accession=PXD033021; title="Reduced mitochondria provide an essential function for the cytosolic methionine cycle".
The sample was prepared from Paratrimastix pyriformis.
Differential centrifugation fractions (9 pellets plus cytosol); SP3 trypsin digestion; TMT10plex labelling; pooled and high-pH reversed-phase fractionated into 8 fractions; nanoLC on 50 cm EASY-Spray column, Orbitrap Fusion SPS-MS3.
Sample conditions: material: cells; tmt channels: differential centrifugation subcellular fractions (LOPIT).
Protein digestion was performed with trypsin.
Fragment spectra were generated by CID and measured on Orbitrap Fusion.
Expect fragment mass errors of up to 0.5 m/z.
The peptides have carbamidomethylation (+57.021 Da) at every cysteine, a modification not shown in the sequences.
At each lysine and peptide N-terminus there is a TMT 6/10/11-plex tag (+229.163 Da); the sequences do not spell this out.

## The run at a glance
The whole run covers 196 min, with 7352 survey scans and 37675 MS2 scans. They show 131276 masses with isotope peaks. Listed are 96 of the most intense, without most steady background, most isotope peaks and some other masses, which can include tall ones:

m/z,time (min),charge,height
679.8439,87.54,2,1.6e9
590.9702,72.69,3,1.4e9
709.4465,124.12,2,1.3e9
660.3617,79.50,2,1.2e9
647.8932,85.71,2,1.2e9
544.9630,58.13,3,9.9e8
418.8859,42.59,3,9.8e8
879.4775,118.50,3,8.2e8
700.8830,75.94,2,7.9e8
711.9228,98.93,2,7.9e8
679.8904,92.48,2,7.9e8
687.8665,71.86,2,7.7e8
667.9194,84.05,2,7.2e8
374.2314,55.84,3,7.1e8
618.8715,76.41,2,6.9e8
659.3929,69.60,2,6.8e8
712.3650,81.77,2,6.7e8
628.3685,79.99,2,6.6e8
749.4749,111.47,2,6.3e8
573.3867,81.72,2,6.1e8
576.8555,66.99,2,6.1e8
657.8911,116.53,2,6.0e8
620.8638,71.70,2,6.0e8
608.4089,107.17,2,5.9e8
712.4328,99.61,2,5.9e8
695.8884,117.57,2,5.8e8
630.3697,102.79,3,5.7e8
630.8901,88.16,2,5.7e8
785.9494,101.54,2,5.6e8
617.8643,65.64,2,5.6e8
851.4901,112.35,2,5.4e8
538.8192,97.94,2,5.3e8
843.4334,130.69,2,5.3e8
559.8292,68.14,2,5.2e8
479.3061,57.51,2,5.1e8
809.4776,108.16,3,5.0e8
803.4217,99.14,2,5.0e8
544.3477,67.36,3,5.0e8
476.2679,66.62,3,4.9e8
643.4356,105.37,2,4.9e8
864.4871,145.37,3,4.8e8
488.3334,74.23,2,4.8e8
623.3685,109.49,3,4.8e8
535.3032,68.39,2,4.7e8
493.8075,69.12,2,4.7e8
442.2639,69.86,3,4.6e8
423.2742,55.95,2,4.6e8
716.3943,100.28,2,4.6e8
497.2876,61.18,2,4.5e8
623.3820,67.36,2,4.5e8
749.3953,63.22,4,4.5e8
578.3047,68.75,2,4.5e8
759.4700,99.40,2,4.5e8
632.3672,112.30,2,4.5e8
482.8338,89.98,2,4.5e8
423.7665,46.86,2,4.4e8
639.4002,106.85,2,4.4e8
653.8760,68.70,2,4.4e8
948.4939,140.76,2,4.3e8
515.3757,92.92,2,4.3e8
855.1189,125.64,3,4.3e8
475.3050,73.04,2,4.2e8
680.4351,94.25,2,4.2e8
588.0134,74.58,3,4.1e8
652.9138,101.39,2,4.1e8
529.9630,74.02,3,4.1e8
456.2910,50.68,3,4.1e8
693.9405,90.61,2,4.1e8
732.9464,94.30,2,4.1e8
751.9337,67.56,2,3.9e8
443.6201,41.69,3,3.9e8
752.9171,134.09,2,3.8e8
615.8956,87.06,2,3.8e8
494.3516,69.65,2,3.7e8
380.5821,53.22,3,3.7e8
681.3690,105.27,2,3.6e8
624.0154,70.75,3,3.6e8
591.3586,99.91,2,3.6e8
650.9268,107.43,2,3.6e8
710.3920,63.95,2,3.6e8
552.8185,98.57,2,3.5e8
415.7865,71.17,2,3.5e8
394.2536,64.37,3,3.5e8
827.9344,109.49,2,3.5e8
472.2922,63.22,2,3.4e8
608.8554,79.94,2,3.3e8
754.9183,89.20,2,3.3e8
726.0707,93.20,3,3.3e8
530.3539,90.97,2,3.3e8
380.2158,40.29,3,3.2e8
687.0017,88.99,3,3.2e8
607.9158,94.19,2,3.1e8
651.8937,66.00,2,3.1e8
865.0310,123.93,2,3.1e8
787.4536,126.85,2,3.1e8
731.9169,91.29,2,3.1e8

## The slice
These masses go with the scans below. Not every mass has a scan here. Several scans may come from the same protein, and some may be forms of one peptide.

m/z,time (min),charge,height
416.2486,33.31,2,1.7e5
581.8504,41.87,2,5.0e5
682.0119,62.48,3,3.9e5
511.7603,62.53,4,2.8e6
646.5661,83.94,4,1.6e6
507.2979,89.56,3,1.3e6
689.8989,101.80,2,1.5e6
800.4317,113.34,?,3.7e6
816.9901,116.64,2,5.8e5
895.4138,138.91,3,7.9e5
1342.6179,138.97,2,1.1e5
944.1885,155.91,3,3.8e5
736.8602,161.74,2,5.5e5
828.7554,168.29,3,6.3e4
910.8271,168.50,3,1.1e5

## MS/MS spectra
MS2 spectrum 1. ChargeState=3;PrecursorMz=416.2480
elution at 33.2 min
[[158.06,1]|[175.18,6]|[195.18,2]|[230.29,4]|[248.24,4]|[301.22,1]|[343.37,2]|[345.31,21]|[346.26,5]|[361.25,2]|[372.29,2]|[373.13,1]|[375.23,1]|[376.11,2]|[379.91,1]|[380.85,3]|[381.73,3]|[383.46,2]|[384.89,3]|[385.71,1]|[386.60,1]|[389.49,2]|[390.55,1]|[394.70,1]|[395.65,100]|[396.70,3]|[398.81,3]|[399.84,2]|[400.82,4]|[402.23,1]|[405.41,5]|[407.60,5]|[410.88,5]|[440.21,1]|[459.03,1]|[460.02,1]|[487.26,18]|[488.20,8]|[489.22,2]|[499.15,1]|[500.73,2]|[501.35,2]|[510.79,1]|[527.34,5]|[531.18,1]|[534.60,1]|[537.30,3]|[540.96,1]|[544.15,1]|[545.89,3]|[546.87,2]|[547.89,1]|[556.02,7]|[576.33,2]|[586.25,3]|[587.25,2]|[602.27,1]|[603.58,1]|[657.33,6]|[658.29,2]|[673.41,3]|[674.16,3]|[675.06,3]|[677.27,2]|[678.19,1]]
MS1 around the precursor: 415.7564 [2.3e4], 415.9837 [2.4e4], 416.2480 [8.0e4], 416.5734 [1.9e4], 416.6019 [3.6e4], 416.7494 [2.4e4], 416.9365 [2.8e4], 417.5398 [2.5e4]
Sequence: no peptide assigned

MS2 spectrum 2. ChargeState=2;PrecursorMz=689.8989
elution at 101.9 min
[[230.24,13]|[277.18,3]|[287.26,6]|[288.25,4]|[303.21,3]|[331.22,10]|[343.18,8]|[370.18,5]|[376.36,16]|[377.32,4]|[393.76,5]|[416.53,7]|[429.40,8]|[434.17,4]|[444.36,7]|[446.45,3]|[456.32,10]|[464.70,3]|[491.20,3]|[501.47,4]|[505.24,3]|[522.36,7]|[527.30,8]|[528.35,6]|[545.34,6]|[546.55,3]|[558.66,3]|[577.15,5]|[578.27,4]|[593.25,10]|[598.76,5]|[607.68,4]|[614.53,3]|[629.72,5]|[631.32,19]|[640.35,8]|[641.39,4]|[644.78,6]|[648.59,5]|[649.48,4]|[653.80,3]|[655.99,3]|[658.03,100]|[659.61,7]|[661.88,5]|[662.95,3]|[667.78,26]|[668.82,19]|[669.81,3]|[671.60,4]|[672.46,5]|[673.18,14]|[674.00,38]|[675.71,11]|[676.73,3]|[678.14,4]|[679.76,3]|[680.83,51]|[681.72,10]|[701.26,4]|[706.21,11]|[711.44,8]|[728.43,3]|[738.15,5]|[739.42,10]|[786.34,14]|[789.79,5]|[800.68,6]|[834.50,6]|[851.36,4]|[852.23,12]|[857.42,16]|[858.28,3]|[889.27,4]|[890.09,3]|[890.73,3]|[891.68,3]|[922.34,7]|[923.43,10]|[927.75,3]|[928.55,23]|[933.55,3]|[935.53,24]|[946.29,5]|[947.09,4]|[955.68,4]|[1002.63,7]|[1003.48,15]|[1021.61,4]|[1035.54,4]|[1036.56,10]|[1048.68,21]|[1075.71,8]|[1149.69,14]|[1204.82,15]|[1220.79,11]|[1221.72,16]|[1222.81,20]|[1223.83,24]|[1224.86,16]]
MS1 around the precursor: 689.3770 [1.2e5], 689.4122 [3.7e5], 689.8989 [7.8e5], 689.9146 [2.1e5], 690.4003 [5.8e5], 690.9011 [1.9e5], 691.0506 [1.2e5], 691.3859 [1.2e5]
Sequence: TITQLAAFER - 0.99
From: Arp2/3 complex 41 kDa subunit (PAPYR_2099, A0ABQ8USK1)
Assigned peaks: y_4 = 522.36, y_5 +A = 593.25, y_6 +L = 706.21, y_7 +Q = 834.50, y_8 +T = 935.53, y_9 +I = 1048.68, b_1 +T = 331.22, b_2 +I = 444.36, b_3 +T = 545.34, b_4 +Q = 673.18, b_5 +L = 786.34, b_6 +A = 857.42, b_7 +A = 928.55, b_8 +F = 1075.71, b_9 +E = 1204.82, y_3-NH3 = 434.17, y_4-NH3 = 505.24, b_3-H2O = 527.30, a_1 = 303.21, parent-H2O++ = 680.83, b_6 isotope = 858.28

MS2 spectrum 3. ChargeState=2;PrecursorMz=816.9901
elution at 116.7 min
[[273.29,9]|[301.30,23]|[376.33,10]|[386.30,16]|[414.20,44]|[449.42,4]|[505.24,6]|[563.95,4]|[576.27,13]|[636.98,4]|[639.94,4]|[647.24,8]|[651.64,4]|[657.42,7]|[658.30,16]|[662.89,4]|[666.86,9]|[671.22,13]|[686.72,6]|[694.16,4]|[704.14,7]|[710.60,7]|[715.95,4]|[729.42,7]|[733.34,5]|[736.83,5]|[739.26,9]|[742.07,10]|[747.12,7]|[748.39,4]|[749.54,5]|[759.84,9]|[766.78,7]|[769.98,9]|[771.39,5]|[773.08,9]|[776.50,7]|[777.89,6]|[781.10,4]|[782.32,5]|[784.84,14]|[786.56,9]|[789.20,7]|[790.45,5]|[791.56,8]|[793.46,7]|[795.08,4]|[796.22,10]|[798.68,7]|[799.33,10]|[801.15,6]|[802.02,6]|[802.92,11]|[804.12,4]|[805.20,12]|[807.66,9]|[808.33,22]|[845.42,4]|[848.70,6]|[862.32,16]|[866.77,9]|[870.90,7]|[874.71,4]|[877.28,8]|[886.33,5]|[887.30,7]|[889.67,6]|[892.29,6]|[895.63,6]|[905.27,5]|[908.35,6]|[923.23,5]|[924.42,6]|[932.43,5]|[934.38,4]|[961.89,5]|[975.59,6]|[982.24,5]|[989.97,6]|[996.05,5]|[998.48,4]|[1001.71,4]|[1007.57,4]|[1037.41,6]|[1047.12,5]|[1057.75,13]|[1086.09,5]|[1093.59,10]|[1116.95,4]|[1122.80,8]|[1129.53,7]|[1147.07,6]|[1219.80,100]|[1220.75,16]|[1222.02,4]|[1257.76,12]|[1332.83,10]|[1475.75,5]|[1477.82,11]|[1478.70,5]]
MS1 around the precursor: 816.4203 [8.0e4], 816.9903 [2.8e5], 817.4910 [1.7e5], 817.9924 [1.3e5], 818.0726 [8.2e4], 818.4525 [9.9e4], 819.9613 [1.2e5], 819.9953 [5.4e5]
Sequence: AIPFLNTAAEK - 0.99
From: Tetratricopeptide repeat protein (PAPYR_7895, A0ABQ8UHF6)
Assigned peaks: y_1 +K = 376.33, y_2 +E = 505.24, y_3 +A = 576.27, y_4 +A = 647.24, y_5 +T = 748.39, y_6 +N = 862.32, y_7 +L = 975.59, y_8 +F = 1122.80, y_9 +P = 1219.80, y_10 +I = 1332.83, y_10++ = 666.86, b_1 +A = 301.30, b_2 +I = 414.20, b_4 +PF = 658.30, b_8 = 1057.75, b_10 +AE = 1257.76, y_6-NH3 = 845.42, a_1 = 273.29, a_2 = 386.30, parent-H2O++ = 808.33, y_9 isotope = 1220.75

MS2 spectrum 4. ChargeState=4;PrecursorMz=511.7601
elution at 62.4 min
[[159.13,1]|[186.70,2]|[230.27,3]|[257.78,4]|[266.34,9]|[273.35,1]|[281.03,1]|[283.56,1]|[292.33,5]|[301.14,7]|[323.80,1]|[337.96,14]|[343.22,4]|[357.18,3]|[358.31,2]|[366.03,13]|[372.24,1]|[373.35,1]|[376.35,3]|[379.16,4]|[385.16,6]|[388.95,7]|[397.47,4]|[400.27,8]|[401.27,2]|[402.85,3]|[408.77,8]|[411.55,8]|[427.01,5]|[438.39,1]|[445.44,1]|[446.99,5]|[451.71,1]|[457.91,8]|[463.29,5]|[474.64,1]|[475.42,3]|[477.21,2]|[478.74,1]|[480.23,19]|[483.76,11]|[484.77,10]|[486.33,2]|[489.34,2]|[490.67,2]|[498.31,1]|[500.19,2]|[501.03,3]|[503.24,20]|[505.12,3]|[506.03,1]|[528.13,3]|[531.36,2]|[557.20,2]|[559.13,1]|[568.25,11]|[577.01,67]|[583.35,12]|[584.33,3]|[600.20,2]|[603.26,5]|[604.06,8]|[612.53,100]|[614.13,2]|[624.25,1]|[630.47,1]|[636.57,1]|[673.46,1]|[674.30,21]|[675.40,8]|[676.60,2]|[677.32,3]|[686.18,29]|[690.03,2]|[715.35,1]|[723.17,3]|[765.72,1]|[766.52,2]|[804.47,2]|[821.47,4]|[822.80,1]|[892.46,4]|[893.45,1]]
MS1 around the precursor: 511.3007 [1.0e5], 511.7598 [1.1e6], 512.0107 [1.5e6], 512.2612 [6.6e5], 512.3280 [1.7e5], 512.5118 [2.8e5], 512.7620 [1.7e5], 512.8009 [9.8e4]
Sequence: AVNCFAWNHDHSK - 0.99
From: Arp2/3 complex 41 kDa subunit (PAPYR_2099, A0ABQ8USK1)
Assigned peaks: y_1 +K = 376.35, y_2 +S = 463.29, y_3 +H = 600.20, y_6++ +NHD = 483.76, y_7++ +W = 577.01, y_8++ +A = 612.53, y_8+++ = 408.77, y_9++ +F = 686.18, y_9+++ = 457.91, b_1 +A = 301.14, b_2 +V = 400.27, b_4 +NC = 674.30, b_4++ = 337.96, b_5 +F = 821.47, b_6 +A = 892.46, y_3-NH3 = 583.35, y_7-NH3++ or y_7-H2O++ = 568.25, b_2 isotope = 401.27, y_3-NH3 isotope = 584.33, b_4 isotope = 675.40, b_6 isotope = 893.45

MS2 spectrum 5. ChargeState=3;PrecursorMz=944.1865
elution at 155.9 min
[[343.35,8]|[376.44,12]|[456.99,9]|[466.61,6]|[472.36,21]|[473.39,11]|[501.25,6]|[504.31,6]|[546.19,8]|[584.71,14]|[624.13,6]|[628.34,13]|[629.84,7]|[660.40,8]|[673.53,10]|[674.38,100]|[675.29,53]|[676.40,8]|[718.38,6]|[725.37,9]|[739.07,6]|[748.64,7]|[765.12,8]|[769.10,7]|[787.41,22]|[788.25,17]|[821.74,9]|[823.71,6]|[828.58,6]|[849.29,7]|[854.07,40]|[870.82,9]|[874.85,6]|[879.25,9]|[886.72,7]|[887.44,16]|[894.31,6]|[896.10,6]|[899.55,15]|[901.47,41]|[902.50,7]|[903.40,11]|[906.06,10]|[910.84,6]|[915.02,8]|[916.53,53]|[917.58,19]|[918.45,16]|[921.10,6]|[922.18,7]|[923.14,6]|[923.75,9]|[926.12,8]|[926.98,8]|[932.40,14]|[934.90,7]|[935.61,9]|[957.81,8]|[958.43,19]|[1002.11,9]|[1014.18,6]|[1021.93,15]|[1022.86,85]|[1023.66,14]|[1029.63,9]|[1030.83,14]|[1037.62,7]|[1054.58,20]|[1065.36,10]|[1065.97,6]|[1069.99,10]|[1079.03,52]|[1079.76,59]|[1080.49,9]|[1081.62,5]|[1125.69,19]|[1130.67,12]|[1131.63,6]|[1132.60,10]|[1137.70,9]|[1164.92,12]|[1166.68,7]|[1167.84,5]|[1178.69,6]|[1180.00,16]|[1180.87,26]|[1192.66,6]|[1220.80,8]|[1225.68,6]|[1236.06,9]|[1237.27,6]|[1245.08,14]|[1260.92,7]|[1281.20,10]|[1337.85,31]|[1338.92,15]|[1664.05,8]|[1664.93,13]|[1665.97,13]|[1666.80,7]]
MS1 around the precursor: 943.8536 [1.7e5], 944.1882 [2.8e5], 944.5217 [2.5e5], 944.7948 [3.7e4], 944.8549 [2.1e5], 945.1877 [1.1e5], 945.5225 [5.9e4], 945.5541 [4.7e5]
Sequence: LEPFTLAEGFTLDHLELPSNK isolated at M+1 - 0.98
From: Cell surface protein (PAPYR_6974, A0ABQ8UHX6)
Assigned peaks: y_1 +K = 376.44, y_4 +PSN = 674.38, y_5 +L = 787.41, y_6 +E = 916.53, y_7 +L = 1029.63, y_8 +H = 1166.68, y_14++ = 915.02, y_19++ = 1180.00, b_1 +L = 343.35, b_2 +E = 472.36, b_8 = 1130.67, b_11++ +GFT = 718.38, b_13 +LD = 1664.05, b_14++ +H = 901.47, b_15++ +L = 957.81, b_16++ +E = 1021.93, b_17++ +L = 1079.03, y_6-NH3 = 899.55, y_14-H2O++ = 906.06, y_4 isotope = 675.29, y_6 isotope = 917.58, b_8 isotope = 1131.63, y_8 isotope = 1167.84

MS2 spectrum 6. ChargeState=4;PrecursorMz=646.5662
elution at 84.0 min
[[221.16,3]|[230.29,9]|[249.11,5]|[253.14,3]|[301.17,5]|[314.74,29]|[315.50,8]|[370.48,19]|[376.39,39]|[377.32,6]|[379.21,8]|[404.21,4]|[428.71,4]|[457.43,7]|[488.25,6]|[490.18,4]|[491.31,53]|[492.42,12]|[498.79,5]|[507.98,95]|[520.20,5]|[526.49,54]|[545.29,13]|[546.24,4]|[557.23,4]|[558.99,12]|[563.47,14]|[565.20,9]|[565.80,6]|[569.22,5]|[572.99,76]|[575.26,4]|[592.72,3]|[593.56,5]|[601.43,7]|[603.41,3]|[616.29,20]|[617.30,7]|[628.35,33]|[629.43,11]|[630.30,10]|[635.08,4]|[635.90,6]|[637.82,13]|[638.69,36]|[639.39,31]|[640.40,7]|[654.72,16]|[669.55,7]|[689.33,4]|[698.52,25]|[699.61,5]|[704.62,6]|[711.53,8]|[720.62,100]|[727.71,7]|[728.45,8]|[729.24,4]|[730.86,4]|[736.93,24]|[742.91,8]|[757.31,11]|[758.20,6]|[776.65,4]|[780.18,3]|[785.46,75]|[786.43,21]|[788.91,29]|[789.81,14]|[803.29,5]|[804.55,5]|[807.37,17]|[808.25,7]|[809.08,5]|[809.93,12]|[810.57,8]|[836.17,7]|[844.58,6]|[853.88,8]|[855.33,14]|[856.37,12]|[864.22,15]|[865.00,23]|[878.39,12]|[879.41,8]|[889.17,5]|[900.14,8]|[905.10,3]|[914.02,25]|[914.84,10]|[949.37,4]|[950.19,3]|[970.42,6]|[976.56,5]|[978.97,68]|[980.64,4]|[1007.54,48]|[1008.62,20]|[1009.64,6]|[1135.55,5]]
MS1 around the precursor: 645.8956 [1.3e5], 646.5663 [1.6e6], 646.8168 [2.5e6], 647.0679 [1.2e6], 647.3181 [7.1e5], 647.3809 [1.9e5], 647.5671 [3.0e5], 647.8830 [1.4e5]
Sequence: EEGVYAEHYFDTGVEHDK - 0.99
From: Cell surface protein (PAPYR_6974, A0ABQ8UHX6)
Assigned peaks: y_1 +K = 376.39, y_2 +D = 491.31, y_3 +H = 628.35, y_3++ = 314.74, y_4 +E = 757.31, y_4++ = 379.21, y_7++ +TGV = 507.98, y_9++ +FD = 638.69, y_10++ +Y = 720.62, y_11++ +H = 788.91, y_11+++ = 526.49, y_12++ +E = 853.88, y_14++ +YA = 970.42, b_2 +EE = 488.25, b_3 +G = 545.29, b_5 +VY = 807.37, b_6 +A = 878.39, b_7 +E = 1007.54, b_8++ +H = 572.99, b_9++ +Y = 654.72, b_11++ +FD = 785.46, b_14++ +TGV = 914.02, b_16+++ +EH = 698.52, y_1 isotope = 377.32, y_2 isotope = 492.42, b_3 isotope = 546.24, y_3 isotope = 629.43, y_4 isotope = 758.20, b_5 isotope = 808.25, b_6 isotope = 879.41, b_7 isotope = 1008.62

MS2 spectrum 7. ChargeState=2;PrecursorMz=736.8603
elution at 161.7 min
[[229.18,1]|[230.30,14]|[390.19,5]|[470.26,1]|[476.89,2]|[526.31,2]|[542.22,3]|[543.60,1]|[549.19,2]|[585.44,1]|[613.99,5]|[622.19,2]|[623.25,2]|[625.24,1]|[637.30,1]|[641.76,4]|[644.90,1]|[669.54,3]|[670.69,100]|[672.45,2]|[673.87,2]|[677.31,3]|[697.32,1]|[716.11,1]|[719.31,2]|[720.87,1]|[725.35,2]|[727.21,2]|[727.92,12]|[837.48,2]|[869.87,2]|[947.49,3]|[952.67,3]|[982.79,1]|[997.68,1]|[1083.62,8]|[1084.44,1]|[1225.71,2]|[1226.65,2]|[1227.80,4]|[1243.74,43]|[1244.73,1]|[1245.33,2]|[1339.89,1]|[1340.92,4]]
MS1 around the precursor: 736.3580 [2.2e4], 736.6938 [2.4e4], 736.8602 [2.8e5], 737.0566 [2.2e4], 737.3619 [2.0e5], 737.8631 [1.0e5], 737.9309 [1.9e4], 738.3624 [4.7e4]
Sequence: VFFLTDMCPN - 0.99
From: Cell surface protein (PAPYR_6974, A0ABQ8UHX6)
Assigned peaks: y_2 +PN = 230.30, y_3 +C = 390.19, b_5 = 837.48, b_6 +D = 952.67, b_7 +M = 1083.62, b_8 +C = 1243.74, b_9 +P = 1340.92, y_6-H2O = 719.31, b_8-NH3 = 1226.65, parent-H2O++ = 727.92, b_7 isotope = 1084.44, b_8 isotope = 1244.73

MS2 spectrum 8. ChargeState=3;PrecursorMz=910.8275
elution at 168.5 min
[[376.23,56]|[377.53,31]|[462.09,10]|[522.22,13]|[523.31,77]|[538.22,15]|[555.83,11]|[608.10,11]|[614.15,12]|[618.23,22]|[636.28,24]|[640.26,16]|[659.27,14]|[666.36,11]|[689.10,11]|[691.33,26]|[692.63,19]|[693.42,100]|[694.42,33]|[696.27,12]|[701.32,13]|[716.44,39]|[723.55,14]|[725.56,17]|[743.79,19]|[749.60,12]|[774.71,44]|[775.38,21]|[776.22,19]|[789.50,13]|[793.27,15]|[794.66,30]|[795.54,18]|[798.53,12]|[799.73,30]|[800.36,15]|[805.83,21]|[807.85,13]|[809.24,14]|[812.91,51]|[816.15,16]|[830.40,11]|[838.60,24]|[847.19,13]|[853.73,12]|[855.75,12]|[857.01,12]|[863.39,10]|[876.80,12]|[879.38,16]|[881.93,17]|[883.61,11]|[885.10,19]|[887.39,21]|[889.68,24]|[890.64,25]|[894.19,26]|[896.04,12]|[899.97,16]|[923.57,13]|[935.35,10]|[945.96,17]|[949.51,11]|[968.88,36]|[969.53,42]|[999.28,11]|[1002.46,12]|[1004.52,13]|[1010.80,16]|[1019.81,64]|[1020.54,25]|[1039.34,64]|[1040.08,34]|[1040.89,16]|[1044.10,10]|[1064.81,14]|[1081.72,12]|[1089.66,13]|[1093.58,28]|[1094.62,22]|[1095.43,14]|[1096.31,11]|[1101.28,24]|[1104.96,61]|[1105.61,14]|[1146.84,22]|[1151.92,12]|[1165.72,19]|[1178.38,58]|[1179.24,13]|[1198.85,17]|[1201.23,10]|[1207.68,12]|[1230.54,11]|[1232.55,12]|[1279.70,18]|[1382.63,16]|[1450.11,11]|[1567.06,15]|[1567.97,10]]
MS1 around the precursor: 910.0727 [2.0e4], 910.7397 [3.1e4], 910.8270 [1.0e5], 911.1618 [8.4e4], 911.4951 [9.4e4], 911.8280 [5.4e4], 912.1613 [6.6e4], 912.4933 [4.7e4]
Sequence: SLTCSESVDATSVGSLLTGLFK - 0.99
From: DNA 3'-5' helicase (PAPYR_9638, A0ABQ8UCN5)
Assigned peaks: y_1 +K = 376.23, y_2 +F = 523.31, y_3 +L = 636.28, y_4 +G = 693.42, y_21++ = 1207.68, b_4 = 691.33, b_8 = 1093.58, b_17++ = 968.88, b_18++ +T = 1019.81, b_20++ +GL = 1104.96, b_21++ +F = 1178.38, y_8-H2O = 1089.66, a_6 = 879.38, y_7 or y_18++ = 1020.54, y_4 isotope = 694.42, b_8 isotope = 1094.62

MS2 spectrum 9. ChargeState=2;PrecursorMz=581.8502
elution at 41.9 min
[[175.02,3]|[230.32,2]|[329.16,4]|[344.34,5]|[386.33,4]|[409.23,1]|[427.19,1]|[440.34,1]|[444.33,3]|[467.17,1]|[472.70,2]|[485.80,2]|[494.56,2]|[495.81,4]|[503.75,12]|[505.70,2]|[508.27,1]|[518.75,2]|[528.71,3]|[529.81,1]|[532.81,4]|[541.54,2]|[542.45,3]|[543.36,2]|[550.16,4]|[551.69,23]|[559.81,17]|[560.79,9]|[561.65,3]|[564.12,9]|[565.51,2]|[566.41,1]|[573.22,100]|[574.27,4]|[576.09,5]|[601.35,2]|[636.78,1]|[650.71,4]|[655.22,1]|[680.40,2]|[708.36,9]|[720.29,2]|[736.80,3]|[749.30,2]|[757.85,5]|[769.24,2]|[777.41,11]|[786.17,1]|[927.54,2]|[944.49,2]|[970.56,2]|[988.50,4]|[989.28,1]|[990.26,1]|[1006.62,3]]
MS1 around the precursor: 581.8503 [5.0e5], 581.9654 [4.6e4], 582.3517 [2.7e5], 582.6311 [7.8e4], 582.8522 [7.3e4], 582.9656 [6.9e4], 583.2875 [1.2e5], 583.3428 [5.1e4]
Sequence: RGVIMTTR - 0.85; or other - 0.15
From: Arp2/3 complex 41 kDa subunit (PAPYR_2099, A0ABQ8USK1)
Assigned peaks: y_1 +R = 175.02, y_7 = 777.41, b_1 +R = 386.33, b_3 +GV = 542.45, b_7 = 988.50, parent-H2O++ = 573.22

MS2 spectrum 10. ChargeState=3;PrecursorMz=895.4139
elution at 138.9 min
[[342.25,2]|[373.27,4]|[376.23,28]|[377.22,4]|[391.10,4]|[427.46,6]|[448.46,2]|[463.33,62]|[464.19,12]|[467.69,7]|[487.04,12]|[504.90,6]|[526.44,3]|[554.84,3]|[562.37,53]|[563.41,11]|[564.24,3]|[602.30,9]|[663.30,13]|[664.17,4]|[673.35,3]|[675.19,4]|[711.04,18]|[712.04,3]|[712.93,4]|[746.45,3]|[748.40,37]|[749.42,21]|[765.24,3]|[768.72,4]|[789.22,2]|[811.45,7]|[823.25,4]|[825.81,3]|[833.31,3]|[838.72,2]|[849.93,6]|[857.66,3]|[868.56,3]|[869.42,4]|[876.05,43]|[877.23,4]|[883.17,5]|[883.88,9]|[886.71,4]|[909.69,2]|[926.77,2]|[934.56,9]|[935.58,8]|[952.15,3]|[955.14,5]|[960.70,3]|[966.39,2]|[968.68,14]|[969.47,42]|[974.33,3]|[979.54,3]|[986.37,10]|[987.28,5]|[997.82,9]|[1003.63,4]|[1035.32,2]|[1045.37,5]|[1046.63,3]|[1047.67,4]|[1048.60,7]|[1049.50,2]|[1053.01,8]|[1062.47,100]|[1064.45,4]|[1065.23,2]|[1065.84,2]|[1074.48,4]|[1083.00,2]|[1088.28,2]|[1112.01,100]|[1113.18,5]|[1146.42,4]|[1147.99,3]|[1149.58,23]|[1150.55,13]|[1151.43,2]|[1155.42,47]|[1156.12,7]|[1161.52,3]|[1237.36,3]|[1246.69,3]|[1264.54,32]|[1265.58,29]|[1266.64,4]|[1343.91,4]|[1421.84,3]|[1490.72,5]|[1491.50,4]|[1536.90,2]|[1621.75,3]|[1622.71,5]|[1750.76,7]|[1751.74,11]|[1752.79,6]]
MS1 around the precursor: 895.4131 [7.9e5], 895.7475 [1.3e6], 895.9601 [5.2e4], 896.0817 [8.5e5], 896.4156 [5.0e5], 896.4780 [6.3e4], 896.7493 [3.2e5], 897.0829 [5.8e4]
Sequence: SCSVCYYDPEMEWWVSK - 0.99
From: Arp2/3 complex 41 kDa subunit (PAPYR_2099, A0ABQ8USK1)
Assigned peaks: y_1 +K = 376.23, y_2 +S = 463.33, y_3 +V = 562.37, y_4 +W = 748.40, y_5 +W = 934.56, y_9++ = 711.04, y_11++ +YD = 849.93, b_4 = 663.30, b_6 +CY = 986.37, b_7 +Y = 1149.58, b_8 +D = 1264.54, b_10 +PE = 1490.72, b_11 +M = 1621.75, b_11++ = 811.45, b_12 +E = 1750.76, b_12++ = 876.05, b_13++ +W = 968.68, b_16++ +WVS = 1155.42, y_1 isotope = 377.22, y_2 isotope = 464.19, y_3 isotope = 563.41, b_4 isotope = 664.17, y_4 isotope = 749.42, b_6 isotope = 987.28, b_7 isotope = 1150.55, b_8 isotope = 1265.58

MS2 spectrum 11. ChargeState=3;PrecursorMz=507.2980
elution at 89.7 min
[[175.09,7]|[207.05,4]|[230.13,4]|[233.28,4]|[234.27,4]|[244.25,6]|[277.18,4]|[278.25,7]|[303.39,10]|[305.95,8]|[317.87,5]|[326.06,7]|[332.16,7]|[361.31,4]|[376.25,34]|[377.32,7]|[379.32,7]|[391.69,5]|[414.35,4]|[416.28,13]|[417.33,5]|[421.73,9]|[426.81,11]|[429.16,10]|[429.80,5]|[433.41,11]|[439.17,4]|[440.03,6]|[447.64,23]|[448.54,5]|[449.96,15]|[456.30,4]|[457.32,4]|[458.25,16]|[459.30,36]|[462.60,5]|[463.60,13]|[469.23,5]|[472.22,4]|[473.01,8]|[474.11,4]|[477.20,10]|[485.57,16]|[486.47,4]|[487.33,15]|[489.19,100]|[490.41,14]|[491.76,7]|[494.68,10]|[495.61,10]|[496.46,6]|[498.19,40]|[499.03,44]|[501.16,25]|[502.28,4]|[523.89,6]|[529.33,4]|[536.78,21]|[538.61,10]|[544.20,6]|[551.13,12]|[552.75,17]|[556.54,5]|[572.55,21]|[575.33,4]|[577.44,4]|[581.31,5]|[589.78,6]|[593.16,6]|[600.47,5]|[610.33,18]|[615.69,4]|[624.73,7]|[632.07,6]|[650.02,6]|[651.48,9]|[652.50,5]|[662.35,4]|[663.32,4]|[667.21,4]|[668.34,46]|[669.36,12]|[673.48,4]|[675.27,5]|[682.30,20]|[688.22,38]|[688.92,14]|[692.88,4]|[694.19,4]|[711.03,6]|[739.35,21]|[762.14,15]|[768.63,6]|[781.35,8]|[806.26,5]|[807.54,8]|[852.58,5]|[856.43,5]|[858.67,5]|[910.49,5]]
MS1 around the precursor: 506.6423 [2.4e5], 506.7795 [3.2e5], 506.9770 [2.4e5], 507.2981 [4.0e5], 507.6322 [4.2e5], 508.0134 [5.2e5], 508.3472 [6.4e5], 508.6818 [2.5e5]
Sequence: DLPLIEGHLQR - 0.90
From: RAD50-interacting protein 1 (PAPYR_4774, A0ABQ8UML3)
Assigned peaks: y_1 +R = 175.09, y_3 +LQ = 416.28, y_5 +GH = 610.33, y_6 +E = 739.35, y_7++ +I = 426.81, b_2 +DL = 458.25, b_4 +PL = 668.34, b_5 +I = 781.35, b_6 +E = 910.49, b_8++ +GH = 552.75, b_4 isotope = 669.36

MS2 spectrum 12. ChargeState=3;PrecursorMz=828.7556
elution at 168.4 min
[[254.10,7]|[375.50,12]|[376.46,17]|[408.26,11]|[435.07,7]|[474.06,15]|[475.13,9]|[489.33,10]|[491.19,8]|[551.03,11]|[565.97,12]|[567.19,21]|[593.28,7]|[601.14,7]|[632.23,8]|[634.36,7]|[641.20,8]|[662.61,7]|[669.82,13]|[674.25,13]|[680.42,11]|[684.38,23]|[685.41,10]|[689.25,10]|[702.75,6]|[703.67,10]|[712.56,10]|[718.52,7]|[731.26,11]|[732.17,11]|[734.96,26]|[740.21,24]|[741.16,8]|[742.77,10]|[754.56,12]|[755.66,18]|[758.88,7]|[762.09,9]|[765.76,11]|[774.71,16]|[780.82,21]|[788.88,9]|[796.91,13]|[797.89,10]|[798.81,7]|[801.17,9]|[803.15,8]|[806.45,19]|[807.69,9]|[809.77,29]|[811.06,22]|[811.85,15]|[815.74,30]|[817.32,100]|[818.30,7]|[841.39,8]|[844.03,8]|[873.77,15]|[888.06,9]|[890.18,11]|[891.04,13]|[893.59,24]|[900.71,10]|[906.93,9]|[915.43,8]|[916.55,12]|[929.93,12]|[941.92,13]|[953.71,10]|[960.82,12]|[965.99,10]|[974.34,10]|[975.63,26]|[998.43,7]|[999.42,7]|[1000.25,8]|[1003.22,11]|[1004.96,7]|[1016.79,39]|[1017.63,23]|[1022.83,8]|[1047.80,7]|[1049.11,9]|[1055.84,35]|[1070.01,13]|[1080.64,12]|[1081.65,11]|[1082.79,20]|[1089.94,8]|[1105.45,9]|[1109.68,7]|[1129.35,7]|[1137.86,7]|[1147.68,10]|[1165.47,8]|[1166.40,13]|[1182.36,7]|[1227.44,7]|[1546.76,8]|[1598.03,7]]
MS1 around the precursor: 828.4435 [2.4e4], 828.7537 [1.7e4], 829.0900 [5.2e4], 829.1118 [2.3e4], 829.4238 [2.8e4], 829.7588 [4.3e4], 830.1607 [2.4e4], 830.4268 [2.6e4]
Sequence: LDILCATPGSFGMGLDMTSLR - 0.85; or other - 0.15
From: DNA 3'-5' helicase (PAPYR_9638, A0ABQ8UCN5)
Assigned peaks: y_10 = 1080.64, y_11 +F = 1227.44, y_14++ +PGS = 734.96, b_4 = 684.38, b_6 +CA = 915.43, b_7 +T = 1016.79, b_11++ = 702.75, b_12++ +G = 731.26, b_13++ +M = 796.91, b_18++ = 1055.84, y_7-H2O = 817.32, b_7-H2O = 998.43, b_19-H2O++ = 1089.94, b_4 isotope = 685.41, y_7-H2O isotope = 818.30, b_7 isotope = 1017.63

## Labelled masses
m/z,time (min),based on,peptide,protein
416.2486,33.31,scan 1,unlabelled,-
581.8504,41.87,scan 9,RGVIMTTR,Arp2/3 complex 41 kDa subunit (A0ABQ8USK1)
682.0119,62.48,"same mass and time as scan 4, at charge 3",AVNCFAWNHDHSK,Arp2/3 complex 41 kDa subunit (A0ABQ8USK1)
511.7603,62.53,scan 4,AVNCFAWNHDHSK,Arp2/3 complex 41 kDa subunit (A0ABQ8USK1)
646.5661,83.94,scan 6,EEGVYAEHYFDTGVEHDK,Cell surface protein (A0ABQ8UHX6)
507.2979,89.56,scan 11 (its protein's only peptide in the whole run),DLPLIEGHLQR,RAD50-interacting protein 1 (A0ABQ8UML3) (rests on one peptide)
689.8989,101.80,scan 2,TITQLAAFER,Arp2/3 complex 41 kDa subunit (A0ABQ8USK1)
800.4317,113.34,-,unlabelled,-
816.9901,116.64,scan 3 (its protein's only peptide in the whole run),AIPFLNTAAEK,Tetratricopeptide repeat protein (A0ABQ8UHF6) (rests on one peptide)
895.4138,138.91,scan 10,SCSVCYYDPEMEWWVSK,Arp2/3 complex 41 kDa subunit (A0ABQ8USK1)
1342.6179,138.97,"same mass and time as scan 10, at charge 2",SCSVCYYDPEMEWWVSK,Arp2/3 complex 41 kDa subunit (A0ABQ8USK1)
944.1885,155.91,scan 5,LEPFTLAEGFTLDHLELPSNK isolated at M+1,Cell surface protein (A0ABQ8UHX6)
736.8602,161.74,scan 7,VFFLTDMCPN,Cell surface protein (A0ABQ8UHX6)
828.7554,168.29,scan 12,LDILCATPGSFGMGLDMTSLR,DNA 3'-5' helicase (A0ABQ8UCN5)
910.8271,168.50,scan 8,SLTCSESVDATSVGSLLTGLFK,DNA 3'-5' helicase (A0ABQ8UCN5)

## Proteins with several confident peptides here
- Scans 2, 4, 9 and 10: 4 peptides of Arp2/3 complex 41 kDa subunit (PAPYR_2099, A0ABQ8USK1). These scans cover residues 22-34, 136-152, 272-279 and 375-384 of its 413 residues.
- Scans 5, 6 and 7: 3 peptides of Cell surface protein (PAPYR_6974, A0ABQ8UHX6). These scans cover residues 64-81, 235-244 and 608-628 of its 857 residues.
- Scans 8 and 12: 2 peptides of DNA 3'-5' helicase (PAPYR_9638, A0ABQ8UCN5). These scans cover residues 592-612 and 656-677 of its 1166 residues.